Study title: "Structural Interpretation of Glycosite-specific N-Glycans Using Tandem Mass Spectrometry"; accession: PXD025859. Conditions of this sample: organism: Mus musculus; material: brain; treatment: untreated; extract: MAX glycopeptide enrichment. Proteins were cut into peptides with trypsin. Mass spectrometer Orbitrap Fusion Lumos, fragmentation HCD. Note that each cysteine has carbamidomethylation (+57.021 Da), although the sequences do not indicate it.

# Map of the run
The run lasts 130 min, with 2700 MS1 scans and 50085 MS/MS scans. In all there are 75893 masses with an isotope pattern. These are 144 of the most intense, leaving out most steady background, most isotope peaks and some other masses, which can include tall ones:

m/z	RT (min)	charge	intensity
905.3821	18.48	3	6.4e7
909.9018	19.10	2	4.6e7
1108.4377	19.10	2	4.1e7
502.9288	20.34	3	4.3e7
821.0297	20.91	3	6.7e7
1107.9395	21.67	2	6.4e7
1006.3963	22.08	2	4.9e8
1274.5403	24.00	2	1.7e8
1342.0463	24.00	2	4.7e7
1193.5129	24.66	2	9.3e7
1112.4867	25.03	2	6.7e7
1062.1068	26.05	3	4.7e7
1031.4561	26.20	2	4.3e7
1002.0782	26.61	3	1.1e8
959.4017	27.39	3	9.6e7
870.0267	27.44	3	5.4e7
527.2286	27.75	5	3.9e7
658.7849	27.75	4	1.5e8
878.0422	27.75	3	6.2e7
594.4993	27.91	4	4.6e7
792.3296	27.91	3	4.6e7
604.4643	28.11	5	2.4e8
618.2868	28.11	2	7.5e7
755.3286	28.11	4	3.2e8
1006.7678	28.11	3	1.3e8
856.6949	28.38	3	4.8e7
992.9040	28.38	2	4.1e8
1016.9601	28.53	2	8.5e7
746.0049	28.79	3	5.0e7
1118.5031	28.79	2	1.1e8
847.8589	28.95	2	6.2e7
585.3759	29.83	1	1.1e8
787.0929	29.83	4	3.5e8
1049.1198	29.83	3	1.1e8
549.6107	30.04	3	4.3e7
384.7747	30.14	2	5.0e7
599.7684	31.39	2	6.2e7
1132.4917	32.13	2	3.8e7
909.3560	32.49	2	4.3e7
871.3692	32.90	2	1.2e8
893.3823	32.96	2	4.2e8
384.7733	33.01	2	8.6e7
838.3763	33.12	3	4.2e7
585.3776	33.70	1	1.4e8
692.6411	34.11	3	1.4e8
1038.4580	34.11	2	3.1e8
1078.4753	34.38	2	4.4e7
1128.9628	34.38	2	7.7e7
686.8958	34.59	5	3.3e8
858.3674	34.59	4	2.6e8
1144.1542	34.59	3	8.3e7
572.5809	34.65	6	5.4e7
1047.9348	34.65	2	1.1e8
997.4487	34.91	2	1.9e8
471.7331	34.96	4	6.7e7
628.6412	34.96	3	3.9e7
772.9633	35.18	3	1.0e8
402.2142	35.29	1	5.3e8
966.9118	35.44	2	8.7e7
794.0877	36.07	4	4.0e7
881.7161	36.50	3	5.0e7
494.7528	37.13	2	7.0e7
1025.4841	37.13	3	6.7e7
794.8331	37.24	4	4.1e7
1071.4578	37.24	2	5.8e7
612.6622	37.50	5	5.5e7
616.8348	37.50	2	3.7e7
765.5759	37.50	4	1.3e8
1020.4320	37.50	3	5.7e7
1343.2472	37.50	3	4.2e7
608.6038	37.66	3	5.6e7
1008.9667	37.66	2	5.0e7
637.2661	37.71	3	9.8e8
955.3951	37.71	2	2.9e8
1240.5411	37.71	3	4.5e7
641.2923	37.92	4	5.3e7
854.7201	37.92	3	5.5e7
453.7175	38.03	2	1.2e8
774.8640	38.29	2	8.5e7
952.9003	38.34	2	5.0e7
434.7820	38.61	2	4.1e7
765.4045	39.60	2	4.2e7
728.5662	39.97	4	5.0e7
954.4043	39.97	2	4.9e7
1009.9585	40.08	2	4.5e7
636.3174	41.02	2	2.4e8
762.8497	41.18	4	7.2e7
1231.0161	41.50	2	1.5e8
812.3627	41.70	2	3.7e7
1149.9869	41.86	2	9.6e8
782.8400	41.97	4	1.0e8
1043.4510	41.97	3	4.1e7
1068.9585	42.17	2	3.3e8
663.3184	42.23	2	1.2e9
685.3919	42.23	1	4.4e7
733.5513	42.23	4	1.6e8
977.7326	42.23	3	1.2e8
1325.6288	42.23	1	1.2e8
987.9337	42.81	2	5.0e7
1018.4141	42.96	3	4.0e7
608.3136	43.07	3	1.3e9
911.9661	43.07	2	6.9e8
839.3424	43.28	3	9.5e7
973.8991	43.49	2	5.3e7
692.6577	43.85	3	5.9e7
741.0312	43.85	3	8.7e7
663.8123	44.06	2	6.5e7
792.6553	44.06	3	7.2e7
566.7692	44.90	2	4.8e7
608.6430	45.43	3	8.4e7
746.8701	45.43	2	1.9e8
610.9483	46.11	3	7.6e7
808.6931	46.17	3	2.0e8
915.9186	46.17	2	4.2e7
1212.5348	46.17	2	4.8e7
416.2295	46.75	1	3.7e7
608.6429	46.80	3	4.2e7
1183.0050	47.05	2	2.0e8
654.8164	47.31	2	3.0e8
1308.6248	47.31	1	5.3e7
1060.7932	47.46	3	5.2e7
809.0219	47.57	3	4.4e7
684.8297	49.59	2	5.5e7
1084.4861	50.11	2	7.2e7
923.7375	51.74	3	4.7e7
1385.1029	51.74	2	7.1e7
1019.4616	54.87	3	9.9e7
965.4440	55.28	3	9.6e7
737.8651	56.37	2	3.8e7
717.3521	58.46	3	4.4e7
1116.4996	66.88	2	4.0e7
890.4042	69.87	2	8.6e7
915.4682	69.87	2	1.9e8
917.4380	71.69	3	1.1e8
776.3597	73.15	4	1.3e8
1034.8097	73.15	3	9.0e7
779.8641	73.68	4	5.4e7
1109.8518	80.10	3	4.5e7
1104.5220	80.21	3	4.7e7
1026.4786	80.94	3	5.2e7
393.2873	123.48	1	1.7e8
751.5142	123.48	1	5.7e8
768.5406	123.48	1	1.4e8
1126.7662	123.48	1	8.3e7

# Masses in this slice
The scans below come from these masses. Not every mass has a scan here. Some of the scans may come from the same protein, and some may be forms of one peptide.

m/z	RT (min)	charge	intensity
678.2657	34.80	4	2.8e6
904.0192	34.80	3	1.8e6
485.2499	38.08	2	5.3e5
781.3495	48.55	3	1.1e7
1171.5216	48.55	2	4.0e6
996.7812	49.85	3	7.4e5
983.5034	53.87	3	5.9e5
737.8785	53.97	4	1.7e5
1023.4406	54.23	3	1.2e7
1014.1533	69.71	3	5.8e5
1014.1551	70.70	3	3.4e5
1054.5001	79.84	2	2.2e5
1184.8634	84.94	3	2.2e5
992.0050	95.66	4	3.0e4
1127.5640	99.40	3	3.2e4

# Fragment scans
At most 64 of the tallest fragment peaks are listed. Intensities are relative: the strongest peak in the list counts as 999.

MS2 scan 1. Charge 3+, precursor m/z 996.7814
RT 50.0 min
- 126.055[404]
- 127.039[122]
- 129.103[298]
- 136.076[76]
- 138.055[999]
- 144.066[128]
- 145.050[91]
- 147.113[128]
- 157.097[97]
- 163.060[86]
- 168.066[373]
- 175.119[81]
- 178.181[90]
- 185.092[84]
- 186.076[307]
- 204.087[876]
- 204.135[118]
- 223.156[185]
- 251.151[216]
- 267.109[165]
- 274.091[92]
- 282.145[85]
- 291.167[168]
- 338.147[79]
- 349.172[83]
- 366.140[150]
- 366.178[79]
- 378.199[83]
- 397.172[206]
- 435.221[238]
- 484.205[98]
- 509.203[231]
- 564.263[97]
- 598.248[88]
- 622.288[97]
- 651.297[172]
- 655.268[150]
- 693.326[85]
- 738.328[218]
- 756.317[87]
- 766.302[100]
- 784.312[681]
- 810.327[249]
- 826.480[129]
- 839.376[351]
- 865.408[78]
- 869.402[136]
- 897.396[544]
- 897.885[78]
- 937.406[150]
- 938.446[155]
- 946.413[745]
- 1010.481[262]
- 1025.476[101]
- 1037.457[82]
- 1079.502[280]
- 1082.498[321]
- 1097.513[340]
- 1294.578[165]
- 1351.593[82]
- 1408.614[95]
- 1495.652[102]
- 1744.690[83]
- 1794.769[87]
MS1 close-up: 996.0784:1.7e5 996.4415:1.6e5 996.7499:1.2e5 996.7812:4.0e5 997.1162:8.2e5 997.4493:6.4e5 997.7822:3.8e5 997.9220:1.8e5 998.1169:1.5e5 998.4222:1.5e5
Assignments: y1 +K = 147.113, y2 +G = 204.135, y3 +S = 291.167, y4 +S = 378.199, y5 +G = 435.221, y6 +E = 564.263, y7 +S = 651.297, y8 +S = 738.328, y9 +T = 839.376, y10 +V = 938.446, y11 +S = 1025.476, y12 +G = 1082.498, y14 +PD = 1294.578, y15 +G = 1351.593, y16 +G = 1408.614, y17 +S = 1495.652, y20 +PSD = 1794.769, y20^2+ = 897.885, y21^2+ +P = 946.413, b2 +HE = 267.109, b3 +A = 338.147, b6 +TSE = 655.268, b7 +E = 784.312, b8 +I = 897.396, b9 +L = 1010.481, b10 +S = 1097.513, y1-H2O = 129.103, y21-H2O^2+ = 937.406, y23-H2O^2+ = 1037.457, b7-H2O = 766.302, b10-H2O = 1079.502, a7 = 756.317, a8 = 869.402, internal SP-CO = 157.097, internal SP = 185.092, internal SPP = 282.145, internal PPSD = 397.172, internal PPSDS = 484.205
Sequence: HEATSEEILSPPSDSGGPDGSVTSSEGSSGK
How sure: 0.95
From: [F-actin]-monooxygenase MICAL3 (Mical3, Q8CJ19)

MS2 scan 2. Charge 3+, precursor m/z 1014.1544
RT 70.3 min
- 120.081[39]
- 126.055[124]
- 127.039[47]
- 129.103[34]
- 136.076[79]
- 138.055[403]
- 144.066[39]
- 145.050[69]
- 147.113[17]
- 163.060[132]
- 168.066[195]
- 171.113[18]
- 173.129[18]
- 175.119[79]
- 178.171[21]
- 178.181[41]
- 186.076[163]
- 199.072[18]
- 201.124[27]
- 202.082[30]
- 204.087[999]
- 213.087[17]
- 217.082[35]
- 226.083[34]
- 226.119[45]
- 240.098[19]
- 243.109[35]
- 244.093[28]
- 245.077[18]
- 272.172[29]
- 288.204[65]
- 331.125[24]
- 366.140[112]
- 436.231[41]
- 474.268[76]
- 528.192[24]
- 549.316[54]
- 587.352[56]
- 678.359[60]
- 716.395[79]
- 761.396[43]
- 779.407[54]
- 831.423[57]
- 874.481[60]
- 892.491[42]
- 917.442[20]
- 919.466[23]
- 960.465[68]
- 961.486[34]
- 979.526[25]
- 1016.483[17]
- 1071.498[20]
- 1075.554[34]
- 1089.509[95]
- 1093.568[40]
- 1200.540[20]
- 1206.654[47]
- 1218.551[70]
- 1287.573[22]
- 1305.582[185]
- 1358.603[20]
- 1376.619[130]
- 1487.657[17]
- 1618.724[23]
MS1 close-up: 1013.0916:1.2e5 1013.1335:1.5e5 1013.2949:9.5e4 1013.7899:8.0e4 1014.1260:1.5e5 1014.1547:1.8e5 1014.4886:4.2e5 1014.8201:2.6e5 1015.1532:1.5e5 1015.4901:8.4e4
Assignments: y1 +R = 175.119, y2 +L = 288.204, y4 +GE = 474.268, y5 +L = 587.352, y6 +E = 716.395, y7 +D = 831.423, y8 +E = 960.465, y9 +E = 1089.509, y10 +E = 1218.551, y11 +S = 1305.582, y12 +A = 1376.619, y14 +NQ = 1618.724, b2 +AV = 171.113, b4 +QH = 436.231, b5 +L = 549.316, b6 +Q(deam) = 678.359, b7 +T = 779.407, b8 +I = 892.491, b9 +S = 979.526, b10 +N = 1093.568, b11 +L = 1206.654, y9-H2O = 1071.498, y10-H2O = 1200.540, y11-H2O = 1287.573, y12-H2O = 1358.603, y13-NH3 = 1487.657, b7-H2O = 761.396, b8-H2O = 874.481, b10-H2O = 1075.554, internal SEN = 331.125
Sequence: AVQHLQ(deam)TISNLSENQASEEEDELGELR
How sure: 0.99
From: Protein phosphatase 1 regulatory subunit 1B (Ppp1r1b, Q60829)

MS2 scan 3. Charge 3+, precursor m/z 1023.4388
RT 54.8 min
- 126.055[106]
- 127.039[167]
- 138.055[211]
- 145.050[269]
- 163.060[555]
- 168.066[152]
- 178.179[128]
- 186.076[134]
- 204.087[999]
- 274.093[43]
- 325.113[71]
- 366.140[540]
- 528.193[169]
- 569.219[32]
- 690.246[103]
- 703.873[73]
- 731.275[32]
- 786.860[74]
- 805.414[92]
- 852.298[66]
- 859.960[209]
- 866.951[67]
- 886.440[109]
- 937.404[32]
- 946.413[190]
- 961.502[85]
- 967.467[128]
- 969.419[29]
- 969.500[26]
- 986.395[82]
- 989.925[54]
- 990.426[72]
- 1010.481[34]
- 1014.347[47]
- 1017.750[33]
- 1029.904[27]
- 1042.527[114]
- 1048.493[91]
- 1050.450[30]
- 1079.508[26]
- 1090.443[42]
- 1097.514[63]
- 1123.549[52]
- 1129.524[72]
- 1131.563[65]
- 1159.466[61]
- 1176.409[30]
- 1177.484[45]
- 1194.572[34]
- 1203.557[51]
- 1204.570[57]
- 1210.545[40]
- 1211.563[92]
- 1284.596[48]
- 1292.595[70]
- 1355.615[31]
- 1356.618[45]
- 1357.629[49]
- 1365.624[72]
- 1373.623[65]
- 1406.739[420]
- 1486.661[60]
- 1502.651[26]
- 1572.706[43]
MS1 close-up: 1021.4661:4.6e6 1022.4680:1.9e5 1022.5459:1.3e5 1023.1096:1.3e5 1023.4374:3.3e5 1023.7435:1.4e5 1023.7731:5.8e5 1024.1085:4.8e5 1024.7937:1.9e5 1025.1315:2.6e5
Assignments: nothing assigned
Sequence: no peptide assigned

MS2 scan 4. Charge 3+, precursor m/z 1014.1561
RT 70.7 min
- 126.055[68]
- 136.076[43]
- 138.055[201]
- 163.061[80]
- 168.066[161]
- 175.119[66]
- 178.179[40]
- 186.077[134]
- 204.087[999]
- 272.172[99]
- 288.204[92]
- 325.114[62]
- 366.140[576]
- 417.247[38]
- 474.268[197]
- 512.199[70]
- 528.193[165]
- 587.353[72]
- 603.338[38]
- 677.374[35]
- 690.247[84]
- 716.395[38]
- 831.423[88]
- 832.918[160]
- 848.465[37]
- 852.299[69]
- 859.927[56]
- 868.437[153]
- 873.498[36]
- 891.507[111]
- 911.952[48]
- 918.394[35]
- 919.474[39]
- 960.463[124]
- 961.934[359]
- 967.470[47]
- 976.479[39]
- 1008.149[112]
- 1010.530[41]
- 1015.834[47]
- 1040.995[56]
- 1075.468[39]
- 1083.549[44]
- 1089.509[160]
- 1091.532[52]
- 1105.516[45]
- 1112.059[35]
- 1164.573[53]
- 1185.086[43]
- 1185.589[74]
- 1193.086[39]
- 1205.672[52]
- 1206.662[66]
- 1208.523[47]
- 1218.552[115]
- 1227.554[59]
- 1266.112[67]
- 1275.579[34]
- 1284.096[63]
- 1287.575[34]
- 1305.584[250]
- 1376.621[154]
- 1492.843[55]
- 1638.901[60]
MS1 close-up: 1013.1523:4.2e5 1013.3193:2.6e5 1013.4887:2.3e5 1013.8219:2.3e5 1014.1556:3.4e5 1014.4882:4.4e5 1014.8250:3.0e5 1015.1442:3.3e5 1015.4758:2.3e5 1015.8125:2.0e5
The same precursor as scan 2 and at about the same time. A modification may sit on another residue here, which would move the fragments between the two sites. The peaks in common include that scan's y5, y6, y7, y8, y9, y10, y11 and y12.
Assignments: y1 +R = 175.119, y2 +L = 288.204, y3 +E = 417.247, y4 +G = 474.268, y5 +L = 587.353, y6 +E = 716.395, y7 +D = 831.423, y8 +E = 960.463, y9 +E = 1089.509, y10 +E = 1218.552, y11 +S = 1305.584, y12 +A = 1376.621, y16^2+ = 918.394, y19^2+ +SNL = 1075.468, b6 = 677.374, b8 +TI = 891.507, b11 +SNL = 1205.672, b11^2+ = 603.338, b15^2+ = 832.918, b16^2+ +A = 868.437, b17^2+ +S = 911.952, b18^2+ +E = 976.479, b19^2+ +E = 1040.995, b20^2+ +E = 1105.516, b22^2+ +DE = 1227.554, b23^2+ +L = 1284.096, y11-H2O = 1287.575, b8-H2O = 873.498, b16-NH3^2+ = 859.927, b18-H2O^2+ = 967.470, b23-NH3^2+ = 1275.579, precursor-H2O^3+ = 1008.149
Sequence: AVQHLQTISNLSEN(deam)QASEEEDELGELR
How sure: 0.60
Competing matches: AVQHLQTISNLSENQ(deam)ASEEEDELGELR (0.35)
From: Protein phosphatase 1 regulatory subunit 1B (Ppp1r1b, Q60829)

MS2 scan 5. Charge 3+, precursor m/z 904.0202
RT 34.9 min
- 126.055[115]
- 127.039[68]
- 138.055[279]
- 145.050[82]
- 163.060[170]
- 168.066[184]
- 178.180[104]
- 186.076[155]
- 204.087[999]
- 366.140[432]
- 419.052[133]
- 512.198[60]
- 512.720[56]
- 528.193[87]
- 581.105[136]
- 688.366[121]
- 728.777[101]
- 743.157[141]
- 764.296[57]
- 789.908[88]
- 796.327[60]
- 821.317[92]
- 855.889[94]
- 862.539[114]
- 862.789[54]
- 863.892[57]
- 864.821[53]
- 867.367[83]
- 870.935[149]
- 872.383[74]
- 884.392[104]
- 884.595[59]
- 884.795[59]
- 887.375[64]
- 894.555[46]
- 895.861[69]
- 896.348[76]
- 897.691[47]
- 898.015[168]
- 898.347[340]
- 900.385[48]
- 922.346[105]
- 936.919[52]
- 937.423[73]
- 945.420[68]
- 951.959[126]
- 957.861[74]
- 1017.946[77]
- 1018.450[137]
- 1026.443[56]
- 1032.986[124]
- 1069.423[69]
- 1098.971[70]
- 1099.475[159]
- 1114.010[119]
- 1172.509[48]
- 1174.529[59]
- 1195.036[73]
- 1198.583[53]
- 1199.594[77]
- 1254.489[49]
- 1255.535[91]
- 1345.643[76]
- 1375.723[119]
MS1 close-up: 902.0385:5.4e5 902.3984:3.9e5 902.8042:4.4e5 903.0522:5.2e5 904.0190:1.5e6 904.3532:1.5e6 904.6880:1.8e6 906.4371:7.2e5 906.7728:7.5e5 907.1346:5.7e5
Assignments: y7 = 796.327, y8 +A = 867.367, y10 +SD = 1069.423, b7 = 887.375, b8^2+ +H = 512.720, b12^2+ = 728.777, b13^2+ +A = 764.296, b14^2+ +N = 821.317, b16^2+ +SD = 922.346, b17^2+ +A = 957.861, precursor-H2O^3+ = 898.015, precursor-NH3^3+ = 898.347
Sequence: RYESYGMHSDDDANSDASSACSER
How sure: 0.90
From: CLIP-associating protein 2 (Clasp2, Q8BRT1)

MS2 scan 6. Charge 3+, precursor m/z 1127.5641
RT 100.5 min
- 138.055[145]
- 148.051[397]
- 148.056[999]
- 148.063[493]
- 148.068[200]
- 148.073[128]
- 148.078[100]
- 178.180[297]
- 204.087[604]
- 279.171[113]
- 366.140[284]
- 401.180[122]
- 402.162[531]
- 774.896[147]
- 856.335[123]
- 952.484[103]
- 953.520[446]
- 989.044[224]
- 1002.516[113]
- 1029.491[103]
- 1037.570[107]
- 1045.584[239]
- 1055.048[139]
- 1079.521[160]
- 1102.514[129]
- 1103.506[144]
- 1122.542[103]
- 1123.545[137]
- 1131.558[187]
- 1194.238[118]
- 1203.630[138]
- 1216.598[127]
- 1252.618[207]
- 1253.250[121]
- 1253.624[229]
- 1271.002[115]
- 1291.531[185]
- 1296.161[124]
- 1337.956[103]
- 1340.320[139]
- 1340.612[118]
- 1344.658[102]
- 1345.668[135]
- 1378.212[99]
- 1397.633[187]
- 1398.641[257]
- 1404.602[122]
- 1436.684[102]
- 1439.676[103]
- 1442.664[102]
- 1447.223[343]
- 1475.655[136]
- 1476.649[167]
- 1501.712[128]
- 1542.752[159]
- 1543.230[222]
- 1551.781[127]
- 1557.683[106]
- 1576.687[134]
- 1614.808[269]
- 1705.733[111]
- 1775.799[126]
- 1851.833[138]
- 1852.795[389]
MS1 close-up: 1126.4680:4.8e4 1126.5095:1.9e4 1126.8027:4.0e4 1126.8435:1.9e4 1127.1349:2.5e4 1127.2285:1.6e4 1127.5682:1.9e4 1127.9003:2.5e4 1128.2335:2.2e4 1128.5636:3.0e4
Assignments: y2 +IF = 279.171, y11 = 1291.531, y12 +L = 1404.602, y13 +A = 1475.655, y16 +SNV = 1775.799, b18^2+ = 953.520, b19^2+ +A = 989.044, b20^2+ +L = 1045.584, b25^2+ = 1296.161, b29^2+ = 1551.781, y1-H2O = 148.078, b29-H2O^2+ = 1542.752, b29-NH3^2+ = 1543.230, y13 isotope = 1476.649
Sequence: IQLVSSTPHELSISISNVALADEGEYTCSIF
How sure: 0.60
From: Cell adhesion molecule 3 (Cadm3, Q99N28), if the peptide is right

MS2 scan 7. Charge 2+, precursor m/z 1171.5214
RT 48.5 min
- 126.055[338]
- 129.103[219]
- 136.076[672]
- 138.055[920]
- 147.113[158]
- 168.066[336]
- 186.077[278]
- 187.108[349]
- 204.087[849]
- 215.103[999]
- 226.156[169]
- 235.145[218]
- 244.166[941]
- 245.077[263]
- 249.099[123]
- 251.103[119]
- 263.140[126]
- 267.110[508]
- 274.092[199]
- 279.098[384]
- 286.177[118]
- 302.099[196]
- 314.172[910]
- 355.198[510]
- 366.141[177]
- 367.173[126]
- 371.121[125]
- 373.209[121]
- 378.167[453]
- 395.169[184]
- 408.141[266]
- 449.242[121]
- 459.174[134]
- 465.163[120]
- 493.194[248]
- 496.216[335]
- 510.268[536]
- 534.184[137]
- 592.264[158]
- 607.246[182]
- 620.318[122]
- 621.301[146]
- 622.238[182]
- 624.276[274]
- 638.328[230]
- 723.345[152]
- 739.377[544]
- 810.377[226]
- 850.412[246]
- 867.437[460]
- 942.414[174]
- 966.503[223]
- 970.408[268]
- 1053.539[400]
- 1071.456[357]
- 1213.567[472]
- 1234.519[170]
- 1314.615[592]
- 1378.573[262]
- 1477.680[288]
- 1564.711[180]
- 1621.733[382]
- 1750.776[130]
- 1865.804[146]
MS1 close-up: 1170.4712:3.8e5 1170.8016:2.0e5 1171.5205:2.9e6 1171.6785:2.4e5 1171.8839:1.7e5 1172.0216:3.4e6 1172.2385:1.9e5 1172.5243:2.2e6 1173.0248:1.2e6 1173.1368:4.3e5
Assignments: y1 +K = 147.113, y2 +P = 244.166, y3 +E = 373.209, y4 +H = 510.268, y5 +Q = 638.328, y6 +T = 739.377, y7 +Q = 867.437, y8 +V = 966.503, y9 +S = 1053.539, y10 +C = 1213.567, y11 +T = 1314.615, y12 +Y = 1477.680, y13 +S = 1564.711, y14 +G = 1621.733, y15 +E = 1750.776, y16 +D = 1865.804, b2 +VD = 215.103, b3 +V = 314.172, b5 +YD = 592.264, y1-H2O = 129.103, y2-H2O = 226.156, y3-H2O = 355.198, y5-H2O = 620.318, y5-NH3 = 621.301, y7-NH3 = 850.412, a2 = 187.108, a3 = 286.177, internal VY-CO = 235.145, internal DE = 245.077, internal HE-H2O = 249.099, internal SY = 251.103, internal VY = 263.140, internal HE = 267.110, internal YD = 279.098, internal DEG = 302.099, internal TQH = 367.173, internal DVY = 378.167, internal QHE = 395.169, internal YDE = 408.141, internal YDEG = 465.163, internal DVYD = 493.194, internal TQHE = 496.216, imm Y = 136.076
Sequence: VDVYDEGSYTCSVQTQHEPK
How sure: 0.99
From: Limbic system-associated membrane protein (Lsamp, Q8BLK3)

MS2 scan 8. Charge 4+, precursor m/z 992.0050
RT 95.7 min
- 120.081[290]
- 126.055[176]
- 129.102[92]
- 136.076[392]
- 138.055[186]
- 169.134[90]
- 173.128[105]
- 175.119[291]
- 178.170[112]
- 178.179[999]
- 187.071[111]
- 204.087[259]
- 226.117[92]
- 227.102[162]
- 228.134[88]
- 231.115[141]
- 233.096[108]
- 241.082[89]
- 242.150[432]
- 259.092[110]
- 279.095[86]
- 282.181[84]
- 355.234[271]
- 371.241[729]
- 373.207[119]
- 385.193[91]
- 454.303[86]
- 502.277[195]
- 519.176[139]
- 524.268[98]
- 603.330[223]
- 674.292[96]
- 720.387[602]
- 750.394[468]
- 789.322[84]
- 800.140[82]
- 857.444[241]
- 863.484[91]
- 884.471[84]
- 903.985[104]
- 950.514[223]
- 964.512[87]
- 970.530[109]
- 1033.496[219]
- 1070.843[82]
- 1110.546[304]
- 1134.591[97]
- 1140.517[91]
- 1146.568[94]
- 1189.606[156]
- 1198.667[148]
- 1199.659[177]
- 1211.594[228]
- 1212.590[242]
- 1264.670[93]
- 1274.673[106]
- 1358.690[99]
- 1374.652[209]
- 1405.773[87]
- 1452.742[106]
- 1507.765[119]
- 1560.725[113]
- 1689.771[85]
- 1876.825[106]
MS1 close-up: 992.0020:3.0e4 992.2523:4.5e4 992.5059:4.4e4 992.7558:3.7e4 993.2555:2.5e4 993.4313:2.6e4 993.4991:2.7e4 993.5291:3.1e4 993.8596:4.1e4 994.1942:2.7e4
Assignments: y1 +R = 175.119, y3 +PV = 371.241, y4 +M = 502.277, y5 +T = 603.330, y6 +F = 750.394, y7 +I = 863.484, y8 +S = 950.514, y9 +C = 1110.546, y10 +T = 1211.594, y11 +Y = 1374.652, y13 +GE = 1560.725, y14 +E = 1689.771, b2 +IQ = 242.150, b3 +L = 355.234, b4 +V = 454.303, b13 = 1405.773, b17^2+ = 903.985, b12-H2O = 1274.673, internal AD = 187.071, internal TM = 233.096, imm F = 120.081, imm Y = 136.076, y10 isotope = 1212.590
Sequence: IQLVSSTPHELSISISNVALADEGEYTCSIFTMPVR
How sure: 0.90
From: Cell adhesion molecule 3 (Cadm3, Q99N28)

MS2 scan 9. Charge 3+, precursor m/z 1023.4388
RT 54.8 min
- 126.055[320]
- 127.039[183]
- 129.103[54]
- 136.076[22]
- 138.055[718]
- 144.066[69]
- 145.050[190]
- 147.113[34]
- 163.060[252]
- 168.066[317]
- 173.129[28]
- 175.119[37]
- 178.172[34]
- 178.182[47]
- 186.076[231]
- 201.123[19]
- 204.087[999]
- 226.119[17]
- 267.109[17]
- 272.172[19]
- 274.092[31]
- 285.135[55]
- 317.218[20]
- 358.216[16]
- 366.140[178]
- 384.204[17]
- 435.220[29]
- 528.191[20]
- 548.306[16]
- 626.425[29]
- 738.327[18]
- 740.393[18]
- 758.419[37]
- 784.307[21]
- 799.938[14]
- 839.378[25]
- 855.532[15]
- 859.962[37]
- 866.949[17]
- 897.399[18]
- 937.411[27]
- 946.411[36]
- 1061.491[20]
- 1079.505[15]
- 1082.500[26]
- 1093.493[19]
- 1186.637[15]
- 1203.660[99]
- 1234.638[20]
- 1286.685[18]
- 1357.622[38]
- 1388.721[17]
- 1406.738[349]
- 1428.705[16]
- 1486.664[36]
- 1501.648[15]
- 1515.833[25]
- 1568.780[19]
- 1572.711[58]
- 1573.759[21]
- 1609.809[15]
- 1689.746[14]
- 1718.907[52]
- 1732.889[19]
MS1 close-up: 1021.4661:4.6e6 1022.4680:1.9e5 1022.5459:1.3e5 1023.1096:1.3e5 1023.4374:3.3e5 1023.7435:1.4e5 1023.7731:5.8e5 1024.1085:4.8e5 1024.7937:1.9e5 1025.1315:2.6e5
Assignments: y1 +K = 147.113, y5 = 435.220, y8 +SSE = 738.327, y9 +T = 839.378, y12 +GSV = 1082.500, y21^2+ = 946.411, b2 +HE = 267.109, b7 = 784.307, b8 +L = 897.399, y1-H2O = 129.103, y21-H2O^2+ = 937.411, b10-H3PO4 = 1079.505
Sequence: HEATSEELLS(ph)PPSDSGGPDGSVTSSEGSSGK
How sure: 0.40
Competing matches: HEATSEEILS(ph)PPSDSGGPDGSVTSSEGSSGK (0.40)
From: [F-actin]-monooxygenase MICAL3 (Mical3, Q8CJ19)

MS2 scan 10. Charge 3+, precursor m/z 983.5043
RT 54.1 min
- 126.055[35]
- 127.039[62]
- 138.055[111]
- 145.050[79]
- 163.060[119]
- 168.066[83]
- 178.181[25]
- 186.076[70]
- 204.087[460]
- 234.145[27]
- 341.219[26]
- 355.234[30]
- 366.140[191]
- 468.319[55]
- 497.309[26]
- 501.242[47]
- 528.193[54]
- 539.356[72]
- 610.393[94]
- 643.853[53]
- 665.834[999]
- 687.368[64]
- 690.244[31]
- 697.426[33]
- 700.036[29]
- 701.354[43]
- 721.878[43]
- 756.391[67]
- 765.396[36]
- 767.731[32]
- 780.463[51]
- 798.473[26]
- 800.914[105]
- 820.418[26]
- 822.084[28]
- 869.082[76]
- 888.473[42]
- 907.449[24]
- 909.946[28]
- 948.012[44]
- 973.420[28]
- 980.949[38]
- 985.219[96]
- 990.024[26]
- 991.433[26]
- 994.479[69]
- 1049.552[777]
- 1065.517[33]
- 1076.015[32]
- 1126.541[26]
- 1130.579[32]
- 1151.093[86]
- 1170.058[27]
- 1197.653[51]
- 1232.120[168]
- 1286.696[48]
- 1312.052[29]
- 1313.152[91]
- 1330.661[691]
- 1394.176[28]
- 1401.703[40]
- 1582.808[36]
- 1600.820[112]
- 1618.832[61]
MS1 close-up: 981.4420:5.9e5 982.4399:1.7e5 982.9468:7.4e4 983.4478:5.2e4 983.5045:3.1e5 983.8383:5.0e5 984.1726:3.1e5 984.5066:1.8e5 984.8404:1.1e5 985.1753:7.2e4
Assignments: y2 +SK = 234.145, y8 = 820.418, y9 +S = 907.449, y10 +S = 994.479, y11 +A = 1065.517, y14 +PPA = 1330.661, y14^2+ = 665.834, y15 +A = 1401.703, y15^2+ = 701.354, y24^2+ = 1076.015, y25^2+ +T = 1126.541, y26^2+ +S = 1170.058, b4 = 355.234, b5 +L = 468.319, b6 +A = 539.356, b7 +A = 610.393, b8 +S = 697.426, b9 +T = 798.473, b15 = 1286.696, b19 = 1618.832, b9-H2O = 780.463, b14-H2O = 1197.653, b19-H2O = 1600.820
Sequence: VLAALAASTGSSSVASSSAPPAASSGQATTQSK
How sure: 0.90
From: E3 ubiquitin-protein ligase UBR4 (Ubr4, A2AN08)

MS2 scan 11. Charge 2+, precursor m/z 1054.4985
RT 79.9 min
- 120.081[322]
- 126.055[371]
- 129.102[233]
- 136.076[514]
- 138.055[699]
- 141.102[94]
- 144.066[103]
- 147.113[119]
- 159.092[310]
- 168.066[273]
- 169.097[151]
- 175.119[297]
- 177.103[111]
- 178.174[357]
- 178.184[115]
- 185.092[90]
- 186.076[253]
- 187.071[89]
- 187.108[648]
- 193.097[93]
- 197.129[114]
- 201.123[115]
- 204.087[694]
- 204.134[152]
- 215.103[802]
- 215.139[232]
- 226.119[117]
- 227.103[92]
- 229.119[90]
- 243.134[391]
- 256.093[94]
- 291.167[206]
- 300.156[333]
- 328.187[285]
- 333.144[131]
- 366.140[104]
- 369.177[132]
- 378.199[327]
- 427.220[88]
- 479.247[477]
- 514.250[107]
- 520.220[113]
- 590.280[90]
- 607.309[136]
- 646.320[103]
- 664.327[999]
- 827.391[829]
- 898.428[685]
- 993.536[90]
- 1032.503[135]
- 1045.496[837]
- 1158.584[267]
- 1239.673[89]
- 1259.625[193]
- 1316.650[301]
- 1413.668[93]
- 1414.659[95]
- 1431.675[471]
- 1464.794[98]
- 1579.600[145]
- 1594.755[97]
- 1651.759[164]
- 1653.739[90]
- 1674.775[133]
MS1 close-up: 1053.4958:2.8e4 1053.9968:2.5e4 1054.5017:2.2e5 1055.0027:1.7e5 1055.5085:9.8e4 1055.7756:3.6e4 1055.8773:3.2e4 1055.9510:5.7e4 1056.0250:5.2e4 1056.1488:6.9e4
Assignments: y1 +K = 147.113, y2 +G = 204.134, y3 +S = 291.167, y4 +S = 378.199, y5 +T = 479.247, y6 +Q = 607.309, y7 +G = 664.327, y8 +Y = 827.391, y9 +A = 898.428, y10 +F = 1045.496, y11 +I = 1158.584, y12 +T = 1259.625, y13 +G = 1316.650, y14 +N(deam) = 1431.675, y16 +GY = 1651.759, b2 +DV = 215.103, b3 +L = 328.187, b5 +EG = 514.250, y1-H2O = 129.102, y6-NH3 = 590.280, y7-H2O = 646.320, y14-H2O = 1413.668, y14-NH3 = 1414.659, a2 = 187.108, internal EG = 187.071, internal TI-H2O = 197.129, internal TI = 215.139, internal LE = 243.134, internal LEG = 300.156, imm F = 120.081, imm Y = 136.076
Sequence: DVLEGYN(deam)GTIFAYGQTSSGK
How sure: 0.99
From: Kinesin-1 heavy chain (Kif5b, Q61768) (or a close relative)

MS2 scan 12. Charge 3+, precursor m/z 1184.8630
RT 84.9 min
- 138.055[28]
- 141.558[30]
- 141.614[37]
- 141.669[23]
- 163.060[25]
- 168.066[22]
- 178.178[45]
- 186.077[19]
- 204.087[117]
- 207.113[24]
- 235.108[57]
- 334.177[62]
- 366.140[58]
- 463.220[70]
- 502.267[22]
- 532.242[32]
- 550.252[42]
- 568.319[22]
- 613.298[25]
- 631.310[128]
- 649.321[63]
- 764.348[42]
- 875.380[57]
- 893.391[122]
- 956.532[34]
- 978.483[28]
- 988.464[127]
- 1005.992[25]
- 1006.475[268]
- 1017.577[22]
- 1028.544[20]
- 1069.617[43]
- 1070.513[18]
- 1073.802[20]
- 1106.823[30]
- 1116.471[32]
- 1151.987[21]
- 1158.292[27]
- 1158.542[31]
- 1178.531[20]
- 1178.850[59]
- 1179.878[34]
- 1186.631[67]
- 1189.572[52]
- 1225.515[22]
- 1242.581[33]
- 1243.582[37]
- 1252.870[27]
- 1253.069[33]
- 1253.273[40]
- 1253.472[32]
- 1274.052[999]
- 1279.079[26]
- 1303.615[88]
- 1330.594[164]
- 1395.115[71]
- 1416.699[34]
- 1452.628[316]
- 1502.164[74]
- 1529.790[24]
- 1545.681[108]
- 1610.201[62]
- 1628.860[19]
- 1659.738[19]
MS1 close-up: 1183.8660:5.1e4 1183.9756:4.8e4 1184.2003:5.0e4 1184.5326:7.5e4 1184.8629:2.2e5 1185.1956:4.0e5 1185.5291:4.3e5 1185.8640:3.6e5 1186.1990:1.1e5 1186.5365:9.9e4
Assignments: y19^2+ = 1116.471, y20^2+ +A = 1151.987, y21^2+ +F = 1225.515, y22^2+ +P = 1274.052, y23^2+ +I = 1330.594, y24^2+ +E = 1395.115, y25^2+ +D = 1452.628, y26^2+ +V = 1502.164, y27^2+ +S = 1545.681, y28^2+ +E = 1610.201, y28^3+ = 1073.802, y29^2+ +V = 1659.738, y29^3+ = 1106.823, b2 +SF = 235.108, b3 +V = 334.177, b4 +E = 463.220, b5 +S = 550.252, b6 +V = 649.321, b7 +D = 764.348, b8 +E = 893.391, b9 +I = 1006.475, b5-H2O = 532.242, b6-H2O = 631.310, b8-H2O = 875.380, b9-H2O = 988.464, b12-H2O = 1303.615, a2 = 207.113, a9 = 978.483, precursor-H2O^3+ = 1178.850
Sequence: SFVESVDEIPFADDVEDTYDDKTEDSSLQEK
How sure: 0.90
From: [F-actin]-monooxygenase MICAL3 (Mical3, Q8CJ19)

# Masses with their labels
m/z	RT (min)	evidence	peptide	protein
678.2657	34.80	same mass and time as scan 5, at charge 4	RYESYGMHSDDDANSDASSACSER	Clasp2
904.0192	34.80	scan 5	RYESYGMHSDDDANSDASSACSER	Clasp2
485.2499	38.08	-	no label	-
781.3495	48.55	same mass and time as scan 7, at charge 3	VDVYDEGSYTCSVQTQHEPK	Lsamp
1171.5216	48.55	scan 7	VDVYDEGSYTCSVQTQHEPK	Lsamp
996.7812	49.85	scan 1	HEATSEEILSPPSDSGGPDGSVTSSEGSSGK	Mical3
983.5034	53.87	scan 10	VLAALAASTGSSSVASSSAPPAASSGQATTQSK	Ubr4
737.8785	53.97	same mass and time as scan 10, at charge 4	VLAALAASTGSSSVASSSAPPAASSGQATTQSK	Ubr4
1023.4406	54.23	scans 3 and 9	HEATSEELLS(ph)PPSDSGGPDGSVTSSEGSSGK (I or L uncertain)	Mical3
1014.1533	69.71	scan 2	AVQHLQ(deam)TISNLSENQASEEEDELGELR	Ppp1r1b
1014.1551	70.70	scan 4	AVQHLQTISNLSEN(deam)QASEEEDELGELR (site uncertain)	Ppp1r1b
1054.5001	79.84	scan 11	DVLEGYN(deam)GTIFAYGQTSSGK	Kif5b (or a close relative)
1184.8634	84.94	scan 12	SFVESVDEIPFADDVEDTYDDKTEDSSLQEK	Mical3
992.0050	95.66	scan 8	IQLVSSTPHELSISISNVALADEGEYTCSIFTMPVR	Cadm3
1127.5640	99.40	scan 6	IQLVSSTPHELSISISNVALADEGEYTCSIF (uncertain)	Cadm3, if the peptide is right

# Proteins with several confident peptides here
- Scans 1, 9 and 12: 3 peptides of [F-actin]-monooxygenase MICAL3 (Mical3, Q8CJ19). These scans cover residues 1512-1542 and 1656-1686 of its 1993 residues.